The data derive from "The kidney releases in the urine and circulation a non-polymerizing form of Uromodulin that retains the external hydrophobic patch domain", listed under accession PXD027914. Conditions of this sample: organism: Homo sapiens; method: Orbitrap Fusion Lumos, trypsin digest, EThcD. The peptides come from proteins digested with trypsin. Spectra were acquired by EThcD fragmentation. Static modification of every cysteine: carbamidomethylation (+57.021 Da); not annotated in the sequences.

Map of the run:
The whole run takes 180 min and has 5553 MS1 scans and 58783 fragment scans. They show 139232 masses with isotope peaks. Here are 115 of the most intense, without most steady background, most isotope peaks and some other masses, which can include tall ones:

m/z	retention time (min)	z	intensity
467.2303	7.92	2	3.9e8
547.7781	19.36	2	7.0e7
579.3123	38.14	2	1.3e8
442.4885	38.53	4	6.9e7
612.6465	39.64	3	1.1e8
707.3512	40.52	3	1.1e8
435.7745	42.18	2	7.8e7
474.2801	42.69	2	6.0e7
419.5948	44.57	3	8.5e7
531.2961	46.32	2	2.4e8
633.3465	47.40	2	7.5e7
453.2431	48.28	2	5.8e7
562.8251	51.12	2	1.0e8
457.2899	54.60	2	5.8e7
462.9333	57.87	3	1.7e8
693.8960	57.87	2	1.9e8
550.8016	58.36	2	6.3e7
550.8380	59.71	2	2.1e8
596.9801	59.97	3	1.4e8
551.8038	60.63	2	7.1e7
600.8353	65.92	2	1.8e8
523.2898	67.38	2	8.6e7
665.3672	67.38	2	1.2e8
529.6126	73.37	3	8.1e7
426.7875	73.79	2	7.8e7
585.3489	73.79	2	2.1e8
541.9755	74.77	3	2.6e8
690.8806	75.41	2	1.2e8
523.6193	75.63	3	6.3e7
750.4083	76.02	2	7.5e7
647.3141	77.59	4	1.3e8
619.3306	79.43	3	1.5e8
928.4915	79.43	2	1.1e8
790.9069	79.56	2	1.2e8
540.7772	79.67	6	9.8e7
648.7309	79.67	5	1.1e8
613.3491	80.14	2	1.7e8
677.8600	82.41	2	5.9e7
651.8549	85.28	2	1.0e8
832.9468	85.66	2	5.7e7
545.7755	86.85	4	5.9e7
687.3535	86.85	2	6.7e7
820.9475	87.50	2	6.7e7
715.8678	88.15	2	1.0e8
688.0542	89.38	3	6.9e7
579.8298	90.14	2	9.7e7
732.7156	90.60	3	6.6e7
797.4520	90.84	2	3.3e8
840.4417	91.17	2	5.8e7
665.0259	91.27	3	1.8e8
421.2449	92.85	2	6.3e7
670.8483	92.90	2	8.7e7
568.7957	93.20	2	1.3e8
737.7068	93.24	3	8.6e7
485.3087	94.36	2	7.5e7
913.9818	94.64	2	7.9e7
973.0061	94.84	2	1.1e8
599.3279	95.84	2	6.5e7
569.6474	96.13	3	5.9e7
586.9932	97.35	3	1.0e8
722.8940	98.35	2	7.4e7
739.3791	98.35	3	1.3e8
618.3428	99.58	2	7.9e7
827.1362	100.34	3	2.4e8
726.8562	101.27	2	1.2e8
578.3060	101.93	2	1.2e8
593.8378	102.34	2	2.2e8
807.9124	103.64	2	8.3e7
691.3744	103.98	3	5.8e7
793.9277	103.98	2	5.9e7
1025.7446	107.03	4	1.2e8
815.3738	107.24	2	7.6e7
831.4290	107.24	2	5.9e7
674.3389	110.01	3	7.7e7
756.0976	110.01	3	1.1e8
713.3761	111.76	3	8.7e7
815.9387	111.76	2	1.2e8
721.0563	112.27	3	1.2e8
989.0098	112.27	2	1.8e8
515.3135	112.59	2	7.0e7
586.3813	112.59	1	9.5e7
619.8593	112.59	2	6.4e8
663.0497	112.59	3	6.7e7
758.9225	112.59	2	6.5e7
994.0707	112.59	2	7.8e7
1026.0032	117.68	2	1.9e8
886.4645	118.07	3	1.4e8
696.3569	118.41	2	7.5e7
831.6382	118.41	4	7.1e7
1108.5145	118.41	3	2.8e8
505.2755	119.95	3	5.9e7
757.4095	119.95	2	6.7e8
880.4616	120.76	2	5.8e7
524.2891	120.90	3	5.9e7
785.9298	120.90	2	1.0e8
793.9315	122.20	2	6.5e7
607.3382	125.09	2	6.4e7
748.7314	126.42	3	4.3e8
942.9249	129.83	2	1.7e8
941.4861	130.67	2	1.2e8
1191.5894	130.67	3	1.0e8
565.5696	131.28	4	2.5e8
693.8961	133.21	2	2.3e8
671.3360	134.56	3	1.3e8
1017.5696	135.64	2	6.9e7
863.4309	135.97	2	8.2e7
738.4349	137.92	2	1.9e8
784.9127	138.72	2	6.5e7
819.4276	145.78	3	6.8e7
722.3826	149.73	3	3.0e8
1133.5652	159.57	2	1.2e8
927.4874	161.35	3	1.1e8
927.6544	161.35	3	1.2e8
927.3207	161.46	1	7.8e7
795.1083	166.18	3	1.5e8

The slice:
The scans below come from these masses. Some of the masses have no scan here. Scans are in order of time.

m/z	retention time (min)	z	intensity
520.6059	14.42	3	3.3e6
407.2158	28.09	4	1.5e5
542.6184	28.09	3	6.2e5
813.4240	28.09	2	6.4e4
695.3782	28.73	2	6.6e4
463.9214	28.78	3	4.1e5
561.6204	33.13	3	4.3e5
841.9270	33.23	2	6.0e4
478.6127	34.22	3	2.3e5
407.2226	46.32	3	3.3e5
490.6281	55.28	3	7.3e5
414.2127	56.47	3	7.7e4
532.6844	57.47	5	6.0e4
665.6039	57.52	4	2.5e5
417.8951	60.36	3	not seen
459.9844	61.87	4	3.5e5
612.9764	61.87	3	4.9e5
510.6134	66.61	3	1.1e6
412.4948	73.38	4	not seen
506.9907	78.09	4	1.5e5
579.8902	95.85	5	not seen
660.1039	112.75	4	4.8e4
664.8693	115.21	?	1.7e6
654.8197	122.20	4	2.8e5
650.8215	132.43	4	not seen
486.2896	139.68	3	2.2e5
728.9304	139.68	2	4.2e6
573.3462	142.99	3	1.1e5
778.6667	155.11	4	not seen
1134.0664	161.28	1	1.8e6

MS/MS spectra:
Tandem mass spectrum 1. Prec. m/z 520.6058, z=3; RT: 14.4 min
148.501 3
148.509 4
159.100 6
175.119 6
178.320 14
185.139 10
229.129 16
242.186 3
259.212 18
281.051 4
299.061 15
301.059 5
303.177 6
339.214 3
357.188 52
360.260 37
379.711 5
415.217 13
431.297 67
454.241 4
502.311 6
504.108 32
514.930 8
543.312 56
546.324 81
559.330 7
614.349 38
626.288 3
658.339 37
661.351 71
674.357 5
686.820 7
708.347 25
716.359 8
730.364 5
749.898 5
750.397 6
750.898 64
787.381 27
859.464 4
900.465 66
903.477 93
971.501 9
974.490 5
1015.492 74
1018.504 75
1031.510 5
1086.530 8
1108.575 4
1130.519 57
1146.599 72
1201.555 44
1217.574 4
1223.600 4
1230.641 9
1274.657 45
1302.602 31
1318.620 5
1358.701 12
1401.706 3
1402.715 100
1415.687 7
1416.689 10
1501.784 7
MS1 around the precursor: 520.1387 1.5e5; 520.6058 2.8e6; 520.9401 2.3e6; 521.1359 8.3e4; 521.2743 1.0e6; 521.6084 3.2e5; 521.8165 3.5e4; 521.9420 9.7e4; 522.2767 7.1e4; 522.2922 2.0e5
Peak annotations:
159.100  z1
175.119  y1
242.186  b2
259.212  c2
303.177  y2
360.260  c3
415.217  z3
431.297  c4
514.930  parent-17(3+)
543.312  z4
546.324  c5
559.330  y4
658.339  z5
661.351  c6
674.357  y5
708.347  z12(2+)
716.359  y12(2+)
787.381  z6
900.465  z7
903.477  c8
1015.492  z8
1018.504  c9
1031.510  y8
1130.519  z9
1146.599  c10
1201.555  z10
1217.574  y10
1274.657  c11
1302.602  z11
1318.620  y11
1401.706  c12-1
1402.715  c12
1415.687  z12
1416.689  z12+1
Peptide call: KLTADDLEDKQQR (prob. 99%)

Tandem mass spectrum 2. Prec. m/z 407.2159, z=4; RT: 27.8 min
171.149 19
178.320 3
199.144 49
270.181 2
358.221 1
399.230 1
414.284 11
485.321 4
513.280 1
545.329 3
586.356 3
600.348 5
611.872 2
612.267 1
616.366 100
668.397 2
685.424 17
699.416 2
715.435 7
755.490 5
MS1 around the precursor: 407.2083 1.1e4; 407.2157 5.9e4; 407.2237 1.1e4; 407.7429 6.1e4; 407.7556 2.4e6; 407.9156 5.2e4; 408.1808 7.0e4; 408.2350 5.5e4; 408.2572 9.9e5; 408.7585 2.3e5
Peak annotations:
513.280  c8(2+)
Peptide call: KHPQQEFLQVDTR (prob. 60%)
Likely also present: VVADAIVK (2+, m/z 407.76): b2 199.144, b3 270.181, y5 545.329, y6 616.366, b7 668.397, y7 715.435

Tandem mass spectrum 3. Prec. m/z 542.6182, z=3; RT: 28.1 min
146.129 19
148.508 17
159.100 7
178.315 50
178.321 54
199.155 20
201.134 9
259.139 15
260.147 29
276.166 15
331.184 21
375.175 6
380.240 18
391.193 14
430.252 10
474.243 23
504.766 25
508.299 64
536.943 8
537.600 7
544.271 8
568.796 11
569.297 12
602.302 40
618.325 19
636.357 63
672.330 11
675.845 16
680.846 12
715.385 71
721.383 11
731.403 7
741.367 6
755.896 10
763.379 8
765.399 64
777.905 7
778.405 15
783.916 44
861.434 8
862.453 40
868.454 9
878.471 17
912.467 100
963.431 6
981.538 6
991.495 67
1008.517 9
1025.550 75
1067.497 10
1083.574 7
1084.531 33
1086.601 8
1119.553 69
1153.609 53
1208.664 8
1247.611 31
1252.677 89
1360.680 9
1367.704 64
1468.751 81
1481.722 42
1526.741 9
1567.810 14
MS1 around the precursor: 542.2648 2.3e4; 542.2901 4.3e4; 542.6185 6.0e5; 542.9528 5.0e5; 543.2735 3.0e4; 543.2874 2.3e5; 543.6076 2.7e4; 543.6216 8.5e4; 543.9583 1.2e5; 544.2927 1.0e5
Peak annotations:
146.129  c1
159.100  z1
259.139  y2-17
260.147  z2
276.166  y2
375.175  z3
380.240  c3
391.193  y3
474.243  z4
504.766  b8(2+)
508.299  c4
536.943  parent-17(3+)
568.796  b9(2+)
569.297  b9(2+) 13C
602.302  z5
618.325  y5
636.357  c5
672.330  y11-17(2+)
675.845  b11(2+)
680.846  y11(2+)
715.385  z6
731.403  y6
741.367  z12(2+)
765.399  c6
862.453  z7
878.471  y7
912.467  c7
991.495  z8
1008.517  b8
1025.550  c8
1119.553  z9
1153.609  c9
1247.611  z10
1252.677  c10
1360.680  y11
1367.704  c11
1468.751  c12
1481.722  z12
Peptide call: KHPQQEFLQVDTR (prob. 99%)

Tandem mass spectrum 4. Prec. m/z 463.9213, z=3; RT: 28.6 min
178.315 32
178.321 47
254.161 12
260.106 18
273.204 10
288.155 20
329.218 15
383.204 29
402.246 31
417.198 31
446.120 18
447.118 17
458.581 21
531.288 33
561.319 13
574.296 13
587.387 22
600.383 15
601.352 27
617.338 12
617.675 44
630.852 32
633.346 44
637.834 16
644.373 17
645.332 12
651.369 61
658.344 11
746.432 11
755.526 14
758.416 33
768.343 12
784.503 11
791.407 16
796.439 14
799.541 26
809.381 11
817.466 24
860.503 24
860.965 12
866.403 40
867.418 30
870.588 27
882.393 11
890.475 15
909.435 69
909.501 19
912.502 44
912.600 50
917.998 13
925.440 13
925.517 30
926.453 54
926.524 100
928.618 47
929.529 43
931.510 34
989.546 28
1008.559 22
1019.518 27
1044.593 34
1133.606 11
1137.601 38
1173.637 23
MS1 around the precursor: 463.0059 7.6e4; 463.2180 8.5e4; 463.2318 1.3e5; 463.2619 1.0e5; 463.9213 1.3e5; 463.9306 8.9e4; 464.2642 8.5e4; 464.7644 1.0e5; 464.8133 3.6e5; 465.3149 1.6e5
Peak annotations:
254.161  c2
383.204  c3
574.296  z5
633.346  c5
637.834  z11(2+)
645.332  z6
651.369  c11(2+)
746.432  c6
758.416  z7
817.466  c7
931.510  c8
1008.559  z9
1044.593  c9
1137.601  z10
1173.637  c10
Peptide call: VHEHILANLEKS (prob. 99%)

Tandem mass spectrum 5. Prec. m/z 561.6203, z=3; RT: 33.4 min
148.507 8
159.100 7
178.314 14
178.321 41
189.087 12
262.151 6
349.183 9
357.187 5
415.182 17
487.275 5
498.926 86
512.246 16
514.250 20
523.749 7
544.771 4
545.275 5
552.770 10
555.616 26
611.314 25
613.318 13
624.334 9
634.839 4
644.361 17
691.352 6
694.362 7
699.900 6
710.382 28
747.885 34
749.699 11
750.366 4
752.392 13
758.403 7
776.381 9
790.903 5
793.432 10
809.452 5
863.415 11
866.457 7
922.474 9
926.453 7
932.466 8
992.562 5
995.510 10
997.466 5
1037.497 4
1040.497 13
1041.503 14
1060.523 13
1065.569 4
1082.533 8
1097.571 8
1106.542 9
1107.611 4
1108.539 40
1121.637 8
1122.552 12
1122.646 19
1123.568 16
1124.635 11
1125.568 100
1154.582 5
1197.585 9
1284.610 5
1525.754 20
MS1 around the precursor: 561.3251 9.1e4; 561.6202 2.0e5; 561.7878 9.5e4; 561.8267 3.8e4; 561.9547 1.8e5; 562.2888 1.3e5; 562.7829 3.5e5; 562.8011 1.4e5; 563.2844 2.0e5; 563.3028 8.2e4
Peak annotations:
159.100  z1
189.087  b2
415.182  b4
487.275  z4
498.926  y13(3+)
514.250  b5
555.616  parent-18(3+)
624.334  z5
634.839  y11(2+)
644.361  c6
691.352  z12(2+)
747.885  y13(2+)
752.392  z6
758.403  c7
926.453  z8
932.466  c9
1040.497  z9
1041.503  z9+1
1060.523  c10
1154.582  z10+1
1197.585  c11
1284.610  c12
1525.754  c14
Peptide call: STPEVLNSSQHSLQR (prob. 99%)

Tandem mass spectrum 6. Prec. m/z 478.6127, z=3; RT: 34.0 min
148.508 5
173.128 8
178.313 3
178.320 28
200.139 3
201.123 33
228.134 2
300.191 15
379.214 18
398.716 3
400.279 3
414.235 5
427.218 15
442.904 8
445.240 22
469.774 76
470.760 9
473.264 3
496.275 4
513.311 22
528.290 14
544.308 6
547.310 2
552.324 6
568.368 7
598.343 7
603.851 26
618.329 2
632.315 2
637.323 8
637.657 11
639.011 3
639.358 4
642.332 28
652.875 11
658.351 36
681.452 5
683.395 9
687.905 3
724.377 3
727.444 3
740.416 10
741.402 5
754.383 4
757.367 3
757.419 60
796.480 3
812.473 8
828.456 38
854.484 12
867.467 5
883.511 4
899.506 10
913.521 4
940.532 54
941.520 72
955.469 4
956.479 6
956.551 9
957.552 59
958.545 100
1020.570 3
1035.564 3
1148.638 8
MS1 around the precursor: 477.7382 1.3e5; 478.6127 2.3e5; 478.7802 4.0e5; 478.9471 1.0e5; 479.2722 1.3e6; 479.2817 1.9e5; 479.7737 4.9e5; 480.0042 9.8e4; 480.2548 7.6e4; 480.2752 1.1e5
Peak annotations:
200.139  a2
228.134  b2
400.279  z3
547.310  y10(2+)
552.324  c5
568.368  z5
603.851  y11(2+)
639.358  c6
652.875  c12(2+)
681.452  z6
754.383  c7
796.480  z7
867.467  c8
883.511  z8
1020.570  z9
1035.564  c10
1148.638  c11
Peptide call: NIIGHSDIAPLRK (prob. 90%)

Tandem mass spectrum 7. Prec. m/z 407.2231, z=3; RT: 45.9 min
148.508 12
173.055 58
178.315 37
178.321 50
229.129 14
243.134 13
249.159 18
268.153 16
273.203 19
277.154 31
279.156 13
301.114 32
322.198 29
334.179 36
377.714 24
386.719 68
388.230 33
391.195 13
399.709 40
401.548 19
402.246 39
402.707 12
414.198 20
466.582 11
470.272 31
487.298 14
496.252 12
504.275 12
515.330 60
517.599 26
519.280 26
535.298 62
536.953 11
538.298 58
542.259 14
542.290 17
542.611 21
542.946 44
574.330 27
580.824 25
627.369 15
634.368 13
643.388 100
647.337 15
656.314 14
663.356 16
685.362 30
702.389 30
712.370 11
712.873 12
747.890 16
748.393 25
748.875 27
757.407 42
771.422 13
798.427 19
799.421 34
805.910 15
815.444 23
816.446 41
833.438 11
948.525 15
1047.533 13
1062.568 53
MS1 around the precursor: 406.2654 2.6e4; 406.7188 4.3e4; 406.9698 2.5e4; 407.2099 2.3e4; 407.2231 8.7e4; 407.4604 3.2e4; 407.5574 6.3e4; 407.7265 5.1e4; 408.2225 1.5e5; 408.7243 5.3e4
Peak annotations:
268.153  y4(2+)
273.203  c2
279.156  b5(2+)
334.179  b6-18(2+)
388.230  y3
401.548  parent-17(3+)
470.272  b4
487.298  c4
519.280  z4
535.298  y4
574.330  c5
647.337  z5
663.356  y5
685.362  b6
702.389  c6
833.438  z7
948.525  c8
1047.533  z9
1062.568  c9
Peptide call: RVDVSQFVNR (prob. 99%)

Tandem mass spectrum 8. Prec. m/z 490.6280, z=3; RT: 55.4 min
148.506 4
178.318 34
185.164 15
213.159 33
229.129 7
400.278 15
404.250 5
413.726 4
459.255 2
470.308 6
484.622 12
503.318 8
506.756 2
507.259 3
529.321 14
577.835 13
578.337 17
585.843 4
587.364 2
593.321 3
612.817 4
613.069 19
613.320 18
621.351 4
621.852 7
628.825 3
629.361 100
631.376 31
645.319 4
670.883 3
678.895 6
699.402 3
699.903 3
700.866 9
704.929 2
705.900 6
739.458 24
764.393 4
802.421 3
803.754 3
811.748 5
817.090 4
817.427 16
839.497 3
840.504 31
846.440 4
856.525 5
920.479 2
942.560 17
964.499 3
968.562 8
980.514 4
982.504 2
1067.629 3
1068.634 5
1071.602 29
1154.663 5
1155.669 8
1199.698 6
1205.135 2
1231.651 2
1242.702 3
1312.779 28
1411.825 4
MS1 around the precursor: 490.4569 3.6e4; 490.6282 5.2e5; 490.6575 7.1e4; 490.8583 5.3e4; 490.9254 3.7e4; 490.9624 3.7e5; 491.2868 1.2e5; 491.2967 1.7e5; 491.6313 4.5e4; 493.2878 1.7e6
Peak annotations:
185.164  a2
213.159  b2
400.278  z3
404.250  c4
484.622  parent-18(3+)
503.318  c5
529.321  z4
577.835  z10(2+)
578.337  z10(2+) 13C
585.843  y10(2+)
621.351  z11(2+)
629.361  y11(2+)
631.376  c6
670.883  z12(2+)
678.895  y12(2+)
739.458  z6
839.497  y7-17
840.504  z7
856.525  y7
942.560  c9
968.562  z8
1067.629  z9
1068.634  z9+1
1071.602  c10
1154.663  z10
1155.669  z10+1
1199.698  c11
1242.702  z11+1
1312.779  c12
Peptide call: LVSSVQTLPEKLR (prob. 99%)

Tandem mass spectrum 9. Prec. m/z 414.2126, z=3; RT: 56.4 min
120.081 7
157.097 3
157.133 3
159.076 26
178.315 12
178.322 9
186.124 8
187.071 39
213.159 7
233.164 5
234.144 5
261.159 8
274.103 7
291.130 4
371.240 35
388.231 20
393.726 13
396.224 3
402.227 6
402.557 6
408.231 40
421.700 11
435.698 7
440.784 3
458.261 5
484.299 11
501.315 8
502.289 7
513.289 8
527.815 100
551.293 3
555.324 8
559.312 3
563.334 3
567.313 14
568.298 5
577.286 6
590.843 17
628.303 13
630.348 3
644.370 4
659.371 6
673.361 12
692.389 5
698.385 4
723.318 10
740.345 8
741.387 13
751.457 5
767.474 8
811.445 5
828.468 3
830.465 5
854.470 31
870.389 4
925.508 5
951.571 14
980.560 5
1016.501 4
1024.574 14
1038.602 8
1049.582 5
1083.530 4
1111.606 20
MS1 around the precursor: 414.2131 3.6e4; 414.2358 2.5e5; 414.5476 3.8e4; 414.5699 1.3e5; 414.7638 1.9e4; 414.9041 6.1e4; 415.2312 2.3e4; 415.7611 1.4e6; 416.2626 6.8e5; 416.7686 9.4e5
Peak annotations:
120.081  imm. F
186.124  y3(2+)
371.240  y3
435.698  b8(2+)
502.289  z4
559.312  z5
568.298  c5
577.286  z10(2+)
723.318  b7
740.345  c7
870.389  b8
1016.501  z9
1083.530  c10
Peptide call: AHWVGDGFPVR (prob. 99%)

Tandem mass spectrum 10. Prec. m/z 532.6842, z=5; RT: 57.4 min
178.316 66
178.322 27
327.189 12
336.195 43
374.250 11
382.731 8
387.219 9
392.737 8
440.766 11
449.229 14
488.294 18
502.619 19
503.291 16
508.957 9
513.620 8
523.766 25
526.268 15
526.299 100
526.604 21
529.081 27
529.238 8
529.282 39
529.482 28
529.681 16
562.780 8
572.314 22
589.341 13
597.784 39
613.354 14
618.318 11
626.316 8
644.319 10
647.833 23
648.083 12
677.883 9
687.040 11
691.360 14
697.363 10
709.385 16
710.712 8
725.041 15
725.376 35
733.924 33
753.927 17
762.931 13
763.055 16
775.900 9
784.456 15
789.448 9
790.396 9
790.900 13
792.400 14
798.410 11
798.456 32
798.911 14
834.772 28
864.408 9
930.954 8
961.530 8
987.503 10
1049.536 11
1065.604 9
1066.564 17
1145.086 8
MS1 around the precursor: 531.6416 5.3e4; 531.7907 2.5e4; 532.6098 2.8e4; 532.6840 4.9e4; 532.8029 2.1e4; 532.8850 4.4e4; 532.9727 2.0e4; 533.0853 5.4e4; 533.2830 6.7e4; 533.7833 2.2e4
Peak annotations:
327.189  b6-18(2+)
336.195  b6(2+)
374.250  c3
392.737  b7(2+)
449.229  y8(2+)
488.294  c4
503.291  y4
529.081  parent-18(5+)
529.282  parent-17(5+)
529.482  parent-17(5+) 13C
529.681  parent-17(5+) 13C2
572.314  b5
589.341  c5
597.784  z11(2+)
613.354  c11(2+)
618.318  y5
687.040  c20(3+)
691.360  z20(3+)
725.041  z21(3+)
725.376  c21(3+)
733.924  c14(2+)
763.055  z22(3+)
775.900  y15(2+)
834.772  c24(3+)
961.530  c19(2+)
Peptide call: RLSNTVLTSHVAGLSPEAAHDTVQR (prob. 99%)

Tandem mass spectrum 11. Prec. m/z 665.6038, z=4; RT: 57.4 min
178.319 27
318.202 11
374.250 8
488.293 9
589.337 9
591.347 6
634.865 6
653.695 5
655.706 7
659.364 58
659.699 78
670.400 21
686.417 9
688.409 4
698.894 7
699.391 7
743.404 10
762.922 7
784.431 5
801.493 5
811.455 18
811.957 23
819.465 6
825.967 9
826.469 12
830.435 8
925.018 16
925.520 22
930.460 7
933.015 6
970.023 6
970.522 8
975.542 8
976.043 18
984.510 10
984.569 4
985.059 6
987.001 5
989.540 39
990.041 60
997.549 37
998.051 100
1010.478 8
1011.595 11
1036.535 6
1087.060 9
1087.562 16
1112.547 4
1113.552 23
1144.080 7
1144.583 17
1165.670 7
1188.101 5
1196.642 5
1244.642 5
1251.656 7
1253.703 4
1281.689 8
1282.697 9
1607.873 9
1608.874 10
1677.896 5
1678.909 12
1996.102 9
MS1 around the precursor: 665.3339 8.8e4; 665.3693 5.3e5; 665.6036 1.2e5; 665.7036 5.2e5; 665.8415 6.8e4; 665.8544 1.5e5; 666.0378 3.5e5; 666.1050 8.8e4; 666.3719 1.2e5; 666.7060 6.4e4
The same neutral mass as scan 10, at another charge and at about the same time. The peaks in common include scan 10's c3, c4 and c5.
Peak annotations:
374.250  c3
488.293  c4
589.337  c5
688.409  c6
801.493  c7
825.967  c16(2+)
826.469  c16(2+) 13C
930.460  z18(2+)
987.001  z19(2+)
1010.478  z9
1036.535  z20(2+)
1087.060  z21(2+)
1087.562  c21(2+)
1144.080  z22(2+)
1144.583  z22(2+) 13C
1251.656  c24(2+)
Peptide call: RLSNTVLTSHVAGLSPEAAHDTVQR (prob. 90%)

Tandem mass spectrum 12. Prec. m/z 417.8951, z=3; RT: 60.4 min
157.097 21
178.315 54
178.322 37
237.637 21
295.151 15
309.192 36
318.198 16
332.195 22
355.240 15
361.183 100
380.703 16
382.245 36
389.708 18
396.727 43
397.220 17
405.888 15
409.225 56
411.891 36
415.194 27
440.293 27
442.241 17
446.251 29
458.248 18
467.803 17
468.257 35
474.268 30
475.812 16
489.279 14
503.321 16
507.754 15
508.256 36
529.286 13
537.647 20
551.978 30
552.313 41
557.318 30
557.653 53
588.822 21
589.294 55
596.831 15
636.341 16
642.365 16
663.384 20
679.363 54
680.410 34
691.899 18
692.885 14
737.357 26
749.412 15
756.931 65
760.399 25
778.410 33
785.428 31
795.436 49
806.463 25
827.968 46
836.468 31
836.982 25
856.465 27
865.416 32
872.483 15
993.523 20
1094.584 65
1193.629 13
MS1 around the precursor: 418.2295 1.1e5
Peak annotations:
237.637  y4(2+)
295.151  y5(2+)
332.195  b6(2+)
361.183  y3
380.703  b7-18(2+)
389.708  b7(2+)
397.220  c3
411.891  parent-18(3+)
446.251  b8(2+)
458.248  z4
468.257  c4
474.268  y4
589.294  y5
663.384  b6
680.410  c6
760.399  b7-18
778.410  b7
785.428  z7
795.436  c7
856.465  z8
872.483  y8
993.523  z9
1094.584  c10
Peptide call: ELHALVDLGER (prob. 99%)

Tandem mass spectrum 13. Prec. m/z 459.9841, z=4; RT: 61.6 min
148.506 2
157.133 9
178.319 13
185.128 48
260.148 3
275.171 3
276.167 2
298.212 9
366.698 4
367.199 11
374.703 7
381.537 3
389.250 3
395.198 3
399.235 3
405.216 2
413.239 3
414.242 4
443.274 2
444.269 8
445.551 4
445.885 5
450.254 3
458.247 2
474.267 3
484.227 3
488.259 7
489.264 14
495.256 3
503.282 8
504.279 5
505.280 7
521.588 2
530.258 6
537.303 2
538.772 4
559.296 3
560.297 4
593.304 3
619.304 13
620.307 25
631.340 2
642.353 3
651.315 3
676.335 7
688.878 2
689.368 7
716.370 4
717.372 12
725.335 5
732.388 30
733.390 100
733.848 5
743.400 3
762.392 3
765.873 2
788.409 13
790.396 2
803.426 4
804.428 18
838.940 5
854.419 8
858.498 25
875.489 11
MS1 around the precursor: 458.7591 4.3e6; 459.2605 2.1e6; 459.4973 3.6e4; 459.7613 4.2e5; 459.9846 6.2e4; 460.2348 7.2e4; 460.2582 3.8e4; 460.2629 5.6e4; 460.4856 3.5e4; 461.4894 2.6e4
Peak annotations:
275.171  y3
395.198  c6(2+)
445.551  b11(3+)
445.885  b11(3+) 13C
495.256  c8(2+)
503.282  y5
521.588  b13(3+)
530.258  b9(2+)
537.303  c4
538.772  c9(2+)
631.340  y6
651.315  z12(2+)
676.335  c11(2+)
725.335  b12(2+)
733.848  c12(2+)
762.392  z7
790.396  c13(2+)
854.419  c15(2+)
Peptide call: KYLDHDTVSFQDIAGK (prob. 90%)
Likely also present: LALDDITR (2+, m/z 458.76): b2 185.128, y2 276.167, b3 298.212, y3 389.250, b4 413.239, y4 504.279, y5 619.304, y6 732.388, y7 803.426

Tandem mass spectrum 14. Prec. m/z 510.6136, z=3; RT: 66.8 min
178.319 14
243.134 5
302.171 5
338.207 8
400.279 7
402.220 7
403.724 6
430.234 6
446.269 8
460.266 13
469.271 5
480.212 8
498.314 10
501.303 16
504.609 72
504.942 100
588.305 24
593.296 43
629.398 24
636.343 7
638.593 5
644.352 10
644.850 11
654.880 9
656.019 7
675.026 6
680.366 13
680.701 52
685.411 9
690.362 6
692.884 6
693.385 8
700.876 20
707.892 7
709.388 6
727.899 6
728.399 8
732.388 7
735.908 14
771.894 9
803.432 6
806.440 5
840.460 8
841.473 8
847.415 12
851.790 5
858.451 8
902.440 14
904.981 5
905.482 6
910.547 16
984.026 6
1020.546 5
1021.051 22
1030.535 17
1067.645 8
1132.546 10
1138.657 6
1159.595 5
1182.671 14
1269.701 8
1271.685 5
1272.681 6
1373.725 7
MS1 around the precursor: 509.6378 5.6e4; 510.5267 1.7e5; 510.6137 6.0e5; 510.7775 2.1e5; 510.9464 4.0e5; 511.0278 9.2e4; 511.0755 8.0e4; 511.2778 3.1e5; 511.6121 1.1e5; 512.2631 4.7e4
Peak annotations:
243.134  b2
338.207  b3-18
402.220  y7(2+)
403.724  b7-18(2+)
460.266  b8-18(2+)
469.271  b8(2+)
480.212  y4
501.303  c4
504.609  parent-18(3+)
504.942  parent-17(3+)
593.296  y5
629.398  c5
636.343  z11(2+)
644.352  y11(2+)
644.850  y11(2+) 13C
690.362  z6
692.884  z12(2+)
693.385  z12(2+) 13C
700.876  c12(2+)
709.388  b6-18
803.432  y7
806.440  b7-18
841.473  c7
902.440  z8
1030.535  z9
1067.645  c9
1159.595  z10+1
1182.671  c10
1269.701  c11
1271.685  z11
1272.681  z11+1
Peptide call: EILQKDPIIDSMK (prob. 99%)

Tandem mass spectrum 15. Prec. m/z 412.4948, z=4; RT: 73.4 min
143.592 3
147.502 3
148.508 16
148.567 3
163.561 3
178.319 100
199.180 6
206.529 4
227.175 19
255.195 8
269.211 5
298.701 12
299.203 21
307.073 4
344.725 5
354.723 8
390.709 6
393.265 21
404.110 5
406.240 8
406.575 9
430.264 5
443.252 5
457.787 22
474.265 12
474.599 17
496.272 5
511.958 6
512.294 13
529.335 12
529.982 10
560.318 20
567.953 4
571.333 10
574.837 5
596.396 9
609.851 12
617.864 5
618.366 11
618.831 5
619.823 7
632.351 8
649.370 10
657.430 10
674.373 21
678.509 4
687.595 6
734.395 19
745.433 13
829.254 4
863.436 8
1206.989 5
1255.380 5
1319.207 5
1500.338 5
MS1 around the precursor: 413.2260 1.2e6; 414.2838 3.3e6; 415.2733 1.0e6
Peak annotations:
199.180  a2
227.175  b2
393.265  c7(2+)
430.264  c4
457.787  c8(2+)
474.265  y12(3+)
474.599  y12(3+) 13C
496.272  z8(2+)
511.958  y13(3+)
529.335  c5
560.318  z9(2+)
571.333  z5
574.837  c10(2+)
609.851  z10(2+)
617.864  y10(2+)
632.351  c11(2+)
657.430  c6
674.373  z11(2+)
734.395  z6
745.433  c13(2+)
863.436  z7
Peptide call: ILGEVKKEYADLLR (prob. 50%); else ILGEVKKEYADILR (prob. 50%)

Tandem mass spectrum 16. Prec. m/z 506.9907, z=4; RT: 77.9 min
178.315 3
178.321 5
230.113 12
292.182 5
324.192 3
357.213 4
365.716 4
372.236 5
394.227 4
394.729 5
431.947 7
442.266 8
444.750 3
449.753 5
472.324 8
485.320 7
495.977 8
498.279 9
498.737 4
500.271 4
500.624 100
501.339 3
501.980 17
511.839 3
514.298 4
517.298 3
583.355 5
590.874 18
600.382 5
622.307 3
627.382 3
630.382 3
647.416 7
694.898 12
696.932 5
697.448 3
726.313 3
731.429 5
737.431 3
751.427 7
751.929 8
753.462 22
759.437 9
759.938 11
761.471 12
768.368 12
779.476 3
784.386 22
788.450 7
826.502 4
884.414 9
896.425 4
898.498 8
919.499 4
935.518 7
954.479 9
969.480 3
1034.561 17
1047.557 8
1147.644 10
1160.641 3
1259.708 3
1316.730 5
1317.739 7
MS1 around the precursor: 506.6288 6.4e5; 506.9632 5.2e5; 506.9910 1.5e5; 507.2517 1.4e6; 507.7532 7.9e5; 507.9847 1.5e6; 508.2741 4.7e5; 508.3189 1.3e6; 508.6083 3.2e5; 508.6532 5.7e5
Peak annotations:
726.313  c6
Peptide call: MADYLDDESRVHFEGLK (prob. 60%)
Likely also present: KGGVLQFGTELVAAK (3+, m/z 506.63): y5 501.339, b6 583.355, y6 630.382, y7 731.429, y8 788.450, y9 935.518

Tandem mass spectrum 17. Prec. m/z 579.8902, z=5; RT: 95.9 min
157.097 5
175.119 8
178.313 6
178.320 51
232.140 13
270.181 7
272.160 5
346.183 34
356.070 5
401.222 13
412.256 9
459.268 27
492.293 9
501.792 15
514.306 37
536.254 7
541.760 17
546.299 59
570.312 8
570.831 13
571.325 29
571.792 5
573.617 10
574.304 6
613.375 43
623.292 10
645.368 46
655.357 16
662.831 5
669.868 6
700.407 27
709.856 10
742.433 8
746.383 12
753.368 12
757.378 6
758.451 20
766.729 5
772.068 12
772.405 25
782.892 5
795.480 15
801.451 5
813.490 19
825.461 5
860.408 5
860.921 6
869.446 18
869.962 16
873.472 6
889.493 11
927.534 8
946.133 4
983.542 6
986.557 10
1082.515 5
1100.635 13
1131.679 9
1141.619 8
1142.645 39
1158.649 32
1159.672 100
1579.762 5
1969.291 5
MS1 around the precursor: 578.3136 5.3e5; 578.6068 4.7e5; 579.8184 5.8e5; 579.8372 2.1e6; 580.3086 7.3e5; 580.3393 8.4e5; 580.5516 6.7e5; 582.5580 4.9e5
Peak annotations: no assignments
Peptide call: no confident match
Part of the spectrum fits: GVLMLVSINGR (2+, m/z 579.84): b2 157.097, y1 175.119, y2 232.140, b3 270.181, y3 346.183, b4 401.222, y4 459.268, b5 514.306, y5 546.299, b6 613.375, y6 645.368, b7 700.407, y7 758.451, b8 813.490, y8 889.493, b9 927.534

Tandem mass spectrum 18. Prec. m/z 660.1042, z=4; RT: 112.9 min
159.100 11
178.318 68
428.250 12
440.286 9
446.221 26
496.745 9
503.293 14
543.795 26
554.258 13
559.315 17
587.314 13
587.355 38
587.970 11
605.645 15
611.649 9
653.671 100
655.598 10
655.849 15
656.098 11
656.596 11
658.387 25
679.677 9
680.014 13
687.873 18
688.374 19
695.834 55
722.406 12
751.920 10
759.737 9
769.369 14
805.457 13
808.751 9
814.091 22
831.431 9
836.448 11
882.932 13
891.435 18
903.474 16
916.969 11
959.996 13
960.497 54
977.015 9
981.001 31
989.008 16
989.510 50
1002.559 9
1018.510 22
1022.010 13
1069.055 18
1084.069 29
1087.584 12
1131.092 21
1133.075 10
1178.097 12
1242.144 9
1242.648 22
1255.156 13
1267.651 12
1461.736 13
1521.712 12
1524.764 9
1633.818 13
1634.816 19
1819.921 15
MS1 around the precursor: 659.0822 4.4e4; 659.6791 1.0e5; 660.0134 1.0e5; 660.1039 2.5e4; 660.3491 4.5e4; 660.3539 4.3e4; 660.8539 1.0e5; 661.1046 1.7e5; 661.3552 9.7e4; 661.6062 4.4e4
Peak annotations:
503.293  c4
587.970  b16(3+)
611.649  b17(3+)
655.598  parent-18(4+)
655.849  parent-17(4+)
656.098  parent-17(4+) 13C
658.387  y7
679.677  b19(3+)
680.014  b19(3+) 13C
688.374  c6
805.457  y8
916.969  b17(2+)
1084.069  c20(2+)
1133.075  z22(2+)
Peptide call: LRSEQGLPVHMPDSLTAFGINGGIK (prob. 90%)

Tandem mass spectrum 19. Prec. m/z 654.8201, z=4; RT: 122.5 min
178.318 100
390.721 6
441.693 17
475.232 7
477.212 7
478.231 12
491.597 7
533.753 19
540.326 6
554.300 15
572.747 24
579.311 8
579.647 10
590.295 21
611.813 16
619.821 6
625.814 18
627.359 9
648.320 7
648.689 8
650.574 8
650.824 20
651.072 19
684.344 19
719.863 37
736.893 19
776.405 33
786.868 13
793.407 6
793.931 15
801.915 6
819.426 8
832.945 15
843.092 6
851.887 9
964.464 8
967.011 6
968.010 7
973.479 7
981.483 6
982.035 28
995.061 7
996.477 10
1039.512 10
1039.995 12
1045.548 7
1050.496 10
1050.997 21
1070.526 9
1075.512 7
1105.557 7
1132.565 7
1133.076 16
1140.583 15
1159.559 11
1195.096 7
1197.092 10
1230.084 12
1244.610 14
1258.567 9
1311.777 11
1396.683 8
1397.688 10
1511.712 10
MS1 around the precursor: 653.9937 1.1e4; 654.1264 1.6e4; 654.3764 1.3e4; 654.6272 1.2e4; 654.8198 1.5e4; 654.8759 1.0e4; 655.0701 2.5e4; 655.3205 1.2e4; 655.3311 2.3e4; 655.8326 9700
Peak annotations:
478.231  c3
491.597  y13(3+)
572.747  b8(2+)
736.893  y13(2+)
786.868  c12(2+)
793.407  z14(2+)
964.464  c15(2+)
1045.548  z9
1050.496  c17(2+)
1050.997  c17(2+) 13C
1070.526  z18(2+)
1230.084  c20(2+)
1258.567  c9
Peptide call: HHWDYLYEPDAKELLDGLM(ox)VR (prob. 90%)

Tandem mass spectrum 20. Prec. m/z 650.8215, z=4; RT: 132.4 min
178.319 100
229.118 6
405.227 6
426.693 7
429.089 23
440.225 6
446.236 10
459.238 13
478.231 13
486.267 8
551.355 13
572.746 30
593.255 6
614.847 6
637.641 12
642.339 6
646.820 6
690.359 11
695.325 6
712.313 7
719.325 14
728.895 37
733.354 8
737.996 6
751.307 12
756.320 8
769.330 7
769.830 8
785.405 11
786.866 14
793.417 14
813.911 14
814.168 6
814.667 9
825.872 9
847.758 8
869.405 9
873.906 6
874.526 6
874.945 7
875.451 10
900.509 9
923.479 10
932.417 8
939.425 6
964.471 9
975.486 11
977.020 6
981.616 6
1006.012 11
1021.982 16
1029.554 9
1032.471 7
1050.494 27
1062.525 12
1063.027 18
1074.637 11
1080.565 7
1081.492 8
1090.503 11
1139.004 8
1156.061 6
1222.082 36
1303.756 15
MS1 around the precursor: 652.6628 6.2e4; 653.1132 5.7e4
Relative to scan 19, this peptide measures about 15.99 Da lighter. Shared peaks include scan 19's b8(2+), c3, c12(2+), c15(2+) and c17(2+). Shifted by that mass, divided by the ion's charge: scan 19's c20(2+) to 1222.082, y13(2+) to 728.895, y13(3+) to 486.267, z9 to 1029.554, z14(2+) to 785.405.
Peak annotations:
229.118  int(LD)
405.227  y3
426.693  b6(2+)
478.231  c3
486.267  y13(3+)
572.746  b8(2+)
593.255  c4
614.847  z11(2+)
637.641  b15(3+)
690.359  y6
728.895  y13(2+)
756.320  c5
785.405  z14(2+)
786.866  c12(2+)
793.417  y14(2+)
869.405  c6
874.945  y15(2+)
875.451  y15(2+) 13C
900.509  z8
923.479  z16(2+)
964.471  c15(2+)
1021.982  c16(2+)
1029.554  z9
1032.471  c7
1050.494  c17(2+)
1062.525  z18(2+)
1063.027  z18(2+) 13C
1222.082  c20(2+)
Peptide call: HHWDYLYEPDAKELLDGLMVR (prob. 99%)

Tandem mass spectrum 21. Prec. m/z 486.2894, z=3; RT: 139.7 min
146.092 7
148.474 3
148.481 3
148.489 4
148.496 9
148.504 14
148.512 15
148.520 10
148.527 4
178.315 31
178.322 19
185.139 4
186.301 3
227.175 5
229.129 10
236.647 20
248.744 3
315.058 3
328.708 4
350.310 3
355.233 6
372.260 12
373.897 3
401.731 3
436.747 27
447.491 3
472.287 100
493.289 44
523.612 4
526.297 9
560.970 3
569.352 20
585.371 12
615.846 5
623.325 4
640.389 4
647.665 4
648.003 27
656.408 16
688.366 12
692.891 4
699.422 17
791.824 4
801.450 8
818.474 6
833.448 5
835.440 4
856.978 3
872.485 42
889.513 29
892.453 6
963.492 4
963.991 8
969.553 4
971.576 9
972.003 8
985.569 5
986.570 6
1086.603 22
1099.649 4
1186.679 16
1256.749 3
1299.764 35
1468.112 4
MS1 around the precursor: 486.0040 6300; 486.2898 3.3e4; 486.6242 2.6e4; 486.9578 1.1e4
Peak annotations:
227.175  b2
236.647  y4(2+)
328.708  y6(2+)
355.233  b3
372.260  c3
472.287  y4
569.352  z5
585.371  y5
615.846  y11(2+)
640.389  z6
656.408  y6
688.366  b6
801.450  b7
818.474  c7
872.485  b8
889.513  c8
971.576  z9
985.569  b9
986.570  b9 13C
1086.603  z10
1099.649  c10
1186.679  c11
1299.764  c12
Peptide call: LIQDFALALPSLR (prob. 99%)

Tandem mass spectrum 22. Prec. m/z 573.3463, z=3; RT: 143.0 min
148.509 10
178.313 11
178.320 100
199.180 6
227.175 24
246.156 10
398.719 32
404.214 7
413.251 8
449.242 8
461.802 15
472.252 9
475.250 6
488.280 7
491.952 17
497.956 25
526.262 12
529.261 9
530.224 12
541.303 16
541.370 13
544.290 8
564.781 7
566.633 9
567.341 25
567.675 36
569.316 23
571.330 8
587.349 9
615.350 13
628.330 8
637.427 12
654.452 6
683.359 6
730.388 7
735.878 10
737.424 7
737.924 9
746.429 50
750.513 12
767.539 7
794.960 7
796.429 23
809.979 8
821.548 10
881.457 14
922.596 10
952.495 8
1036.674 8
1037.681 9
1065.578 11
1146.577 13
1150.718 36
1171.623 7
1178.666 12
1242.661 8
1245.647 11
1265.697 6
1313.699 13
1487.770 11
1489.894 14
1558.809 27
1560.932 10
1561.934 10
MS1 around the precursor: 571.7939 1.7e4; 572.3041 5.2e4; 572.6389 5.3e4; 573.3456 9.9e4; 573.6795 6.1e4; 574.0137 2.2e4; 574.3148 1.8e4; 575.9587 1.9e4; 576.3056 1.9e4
Peak annotations:
199.180  a2
227.175  b2
246.156  y2
398.719  y7(2+)
449.242  y8(2+)
472.252  y4
497.956  y14(3+)
541.303  y10(2+)
541.370  c5
567.341  parent-18(3+)
567.675  parent-18(3+) 13C
569.316  z5
637.427  b6
654.452  c6
683.359  z6
737.424  y14-18(2+)
737.924  y14-18(2+) 13C
746.429  y14(2+)
750.513  b7
767.539  c7
794.960  z15(2+)
796.429  y7
821.548  b8
881.457  z8
922.596  b9
952.495  z9
1036.674  c10
1037.681  c10 13C
1065.578  z10
1150.718  c11
1178.666  z11
1265.697  z12
1489.894  c14
1560.932  c15
1561.934  c15 13C
Peptide call: LLPLSLIATPNLPEAR (prob. 95%)
Likely also present: GSLEAAVASAEAAVELAR (3+, m/z 572.31): y4 488.280, b6 529.261, y5 587.349, b7 628.330

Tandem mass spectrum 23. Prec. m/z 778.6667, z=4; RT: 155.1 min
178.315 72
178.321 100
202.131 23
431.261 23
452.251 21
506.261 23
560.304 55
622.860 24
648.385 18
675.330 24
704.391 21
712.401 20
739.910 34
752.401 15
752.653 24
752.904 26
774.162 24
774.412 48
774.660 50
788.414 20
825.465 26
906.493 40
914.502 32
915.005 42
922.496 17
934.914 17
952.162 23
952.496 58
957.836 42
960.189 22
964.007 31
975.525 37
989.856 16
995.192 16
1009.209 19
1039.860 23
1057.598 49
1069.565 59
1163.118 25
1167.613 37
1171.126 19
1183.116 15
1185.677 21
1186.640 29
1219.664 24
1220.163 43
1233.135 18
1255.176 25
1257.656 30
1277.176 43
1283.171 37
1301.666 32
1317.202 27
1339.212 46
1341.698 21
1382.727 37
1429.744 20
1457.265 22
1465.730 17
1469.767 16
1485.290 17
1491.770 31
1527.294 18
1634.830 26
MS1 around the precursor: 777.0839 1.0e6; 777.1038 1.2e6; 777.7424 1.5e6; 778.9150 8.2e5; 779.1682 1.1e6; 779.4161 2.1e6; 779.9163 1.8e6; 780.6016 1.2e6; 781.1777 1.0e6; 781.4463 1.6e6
Peak annotations:
202.131  z2
431.261  c5
452.251  y4
560.304  c6
622.860  z11(2+)
648.385  z6
675.330  c7
704.391  z12(2+)
712.401  y12(2+)
739.910  z13(2+)
774.162  parent-18(4+)
774.412  parent-17(4+)
774.660  parent-17(4+) 13C
788.414  c8
906.493  z16(2+)
914.502  y16(2+)
915.005  y16(2+) 13C
952.162  z25(3+)
952.496  z25(3+) 13C
964.007  z17(2+)
975.525  z9
989.856  z26(3+)
995.192  y26(3+)
1057.598  c10
1069.565  c19(2+)
1163.118  z20(2+)
1171.126  y20(2+)
1186.640  c11
1219.664  z21(2+)
1220.163  z21(2+) 13C
1233.135  c22(2+)
1277.176  z22(2+)
1301.666  c12
1339.212  c24(2+)
1341.698  z23(2+)
1382.727  c25(2+)
1491.770  c27(2+)
1634.830  c15
Peptide call: AGLTAEDLRIEDYAVAYLREPTVLSFAK (prob. 99%)

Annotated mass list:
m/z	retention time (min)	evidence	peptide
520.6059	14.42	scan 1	KLTADDLEDKQQR
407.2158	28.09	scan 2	KHPQQEFLQVDTR (uncertain)
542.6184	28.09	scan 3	KHPQQEFLQVDTR
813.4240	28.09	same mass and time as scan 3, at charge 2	KHPQQEFLQVDTR
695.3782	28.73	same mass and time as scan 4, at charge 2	VHEHILANLEKS
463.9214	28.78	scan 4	VHEHILANLEKS
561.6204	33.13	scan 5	STPEVLNSSQHSLQR
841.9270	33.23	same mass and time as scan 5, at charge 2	STPEVLNSSQHSLQR
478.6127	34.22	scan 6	NIIGHSDIAPLRK
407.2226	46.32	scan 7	RVDVSQFVNR
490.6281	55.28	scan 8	LVSSVQTLPEKLR
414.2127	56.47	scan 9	AHWVGDGFPVR
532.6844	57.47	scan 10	RLSNTVLTSHVAGLSPEAAHDTVQR
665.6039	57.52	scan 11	RLSNTVLTSHVAGLSPEAAHDTVQR
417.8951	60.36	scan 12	ELHALVDLGER
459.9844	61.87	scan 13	KYLDHDTVSFQDIAGK
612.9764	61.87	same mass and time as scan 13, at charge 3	KYLDHDTVSFQDIAGK
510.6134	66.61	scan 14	EILQKDPIIDSMK
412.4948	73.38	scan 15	ILGEVKKEYADLLR (I or L uncertain)
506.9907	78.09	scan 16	MADYLDDESRVHFEGLK (uncertain)
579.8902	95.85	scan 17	no label
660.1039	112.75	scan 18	LRSEQGLPVHMPDSLTAFGINGGIK
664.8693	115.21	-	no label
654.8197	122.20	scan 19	HHWDYLYEPDAKELLDGLM(ox)VR
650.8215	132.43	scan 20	HHWDYLYEPDAKELLDGLMVR
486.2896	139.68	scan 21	LIQDFALALPSLR
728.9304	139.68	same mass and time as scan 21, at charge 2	LIQDFALALPSLR
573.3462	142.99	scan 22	LLPLSLIATPNLPEAR
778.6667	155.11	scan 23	AGLTAEDLRIEDYAVAYLREPTVLSFAK
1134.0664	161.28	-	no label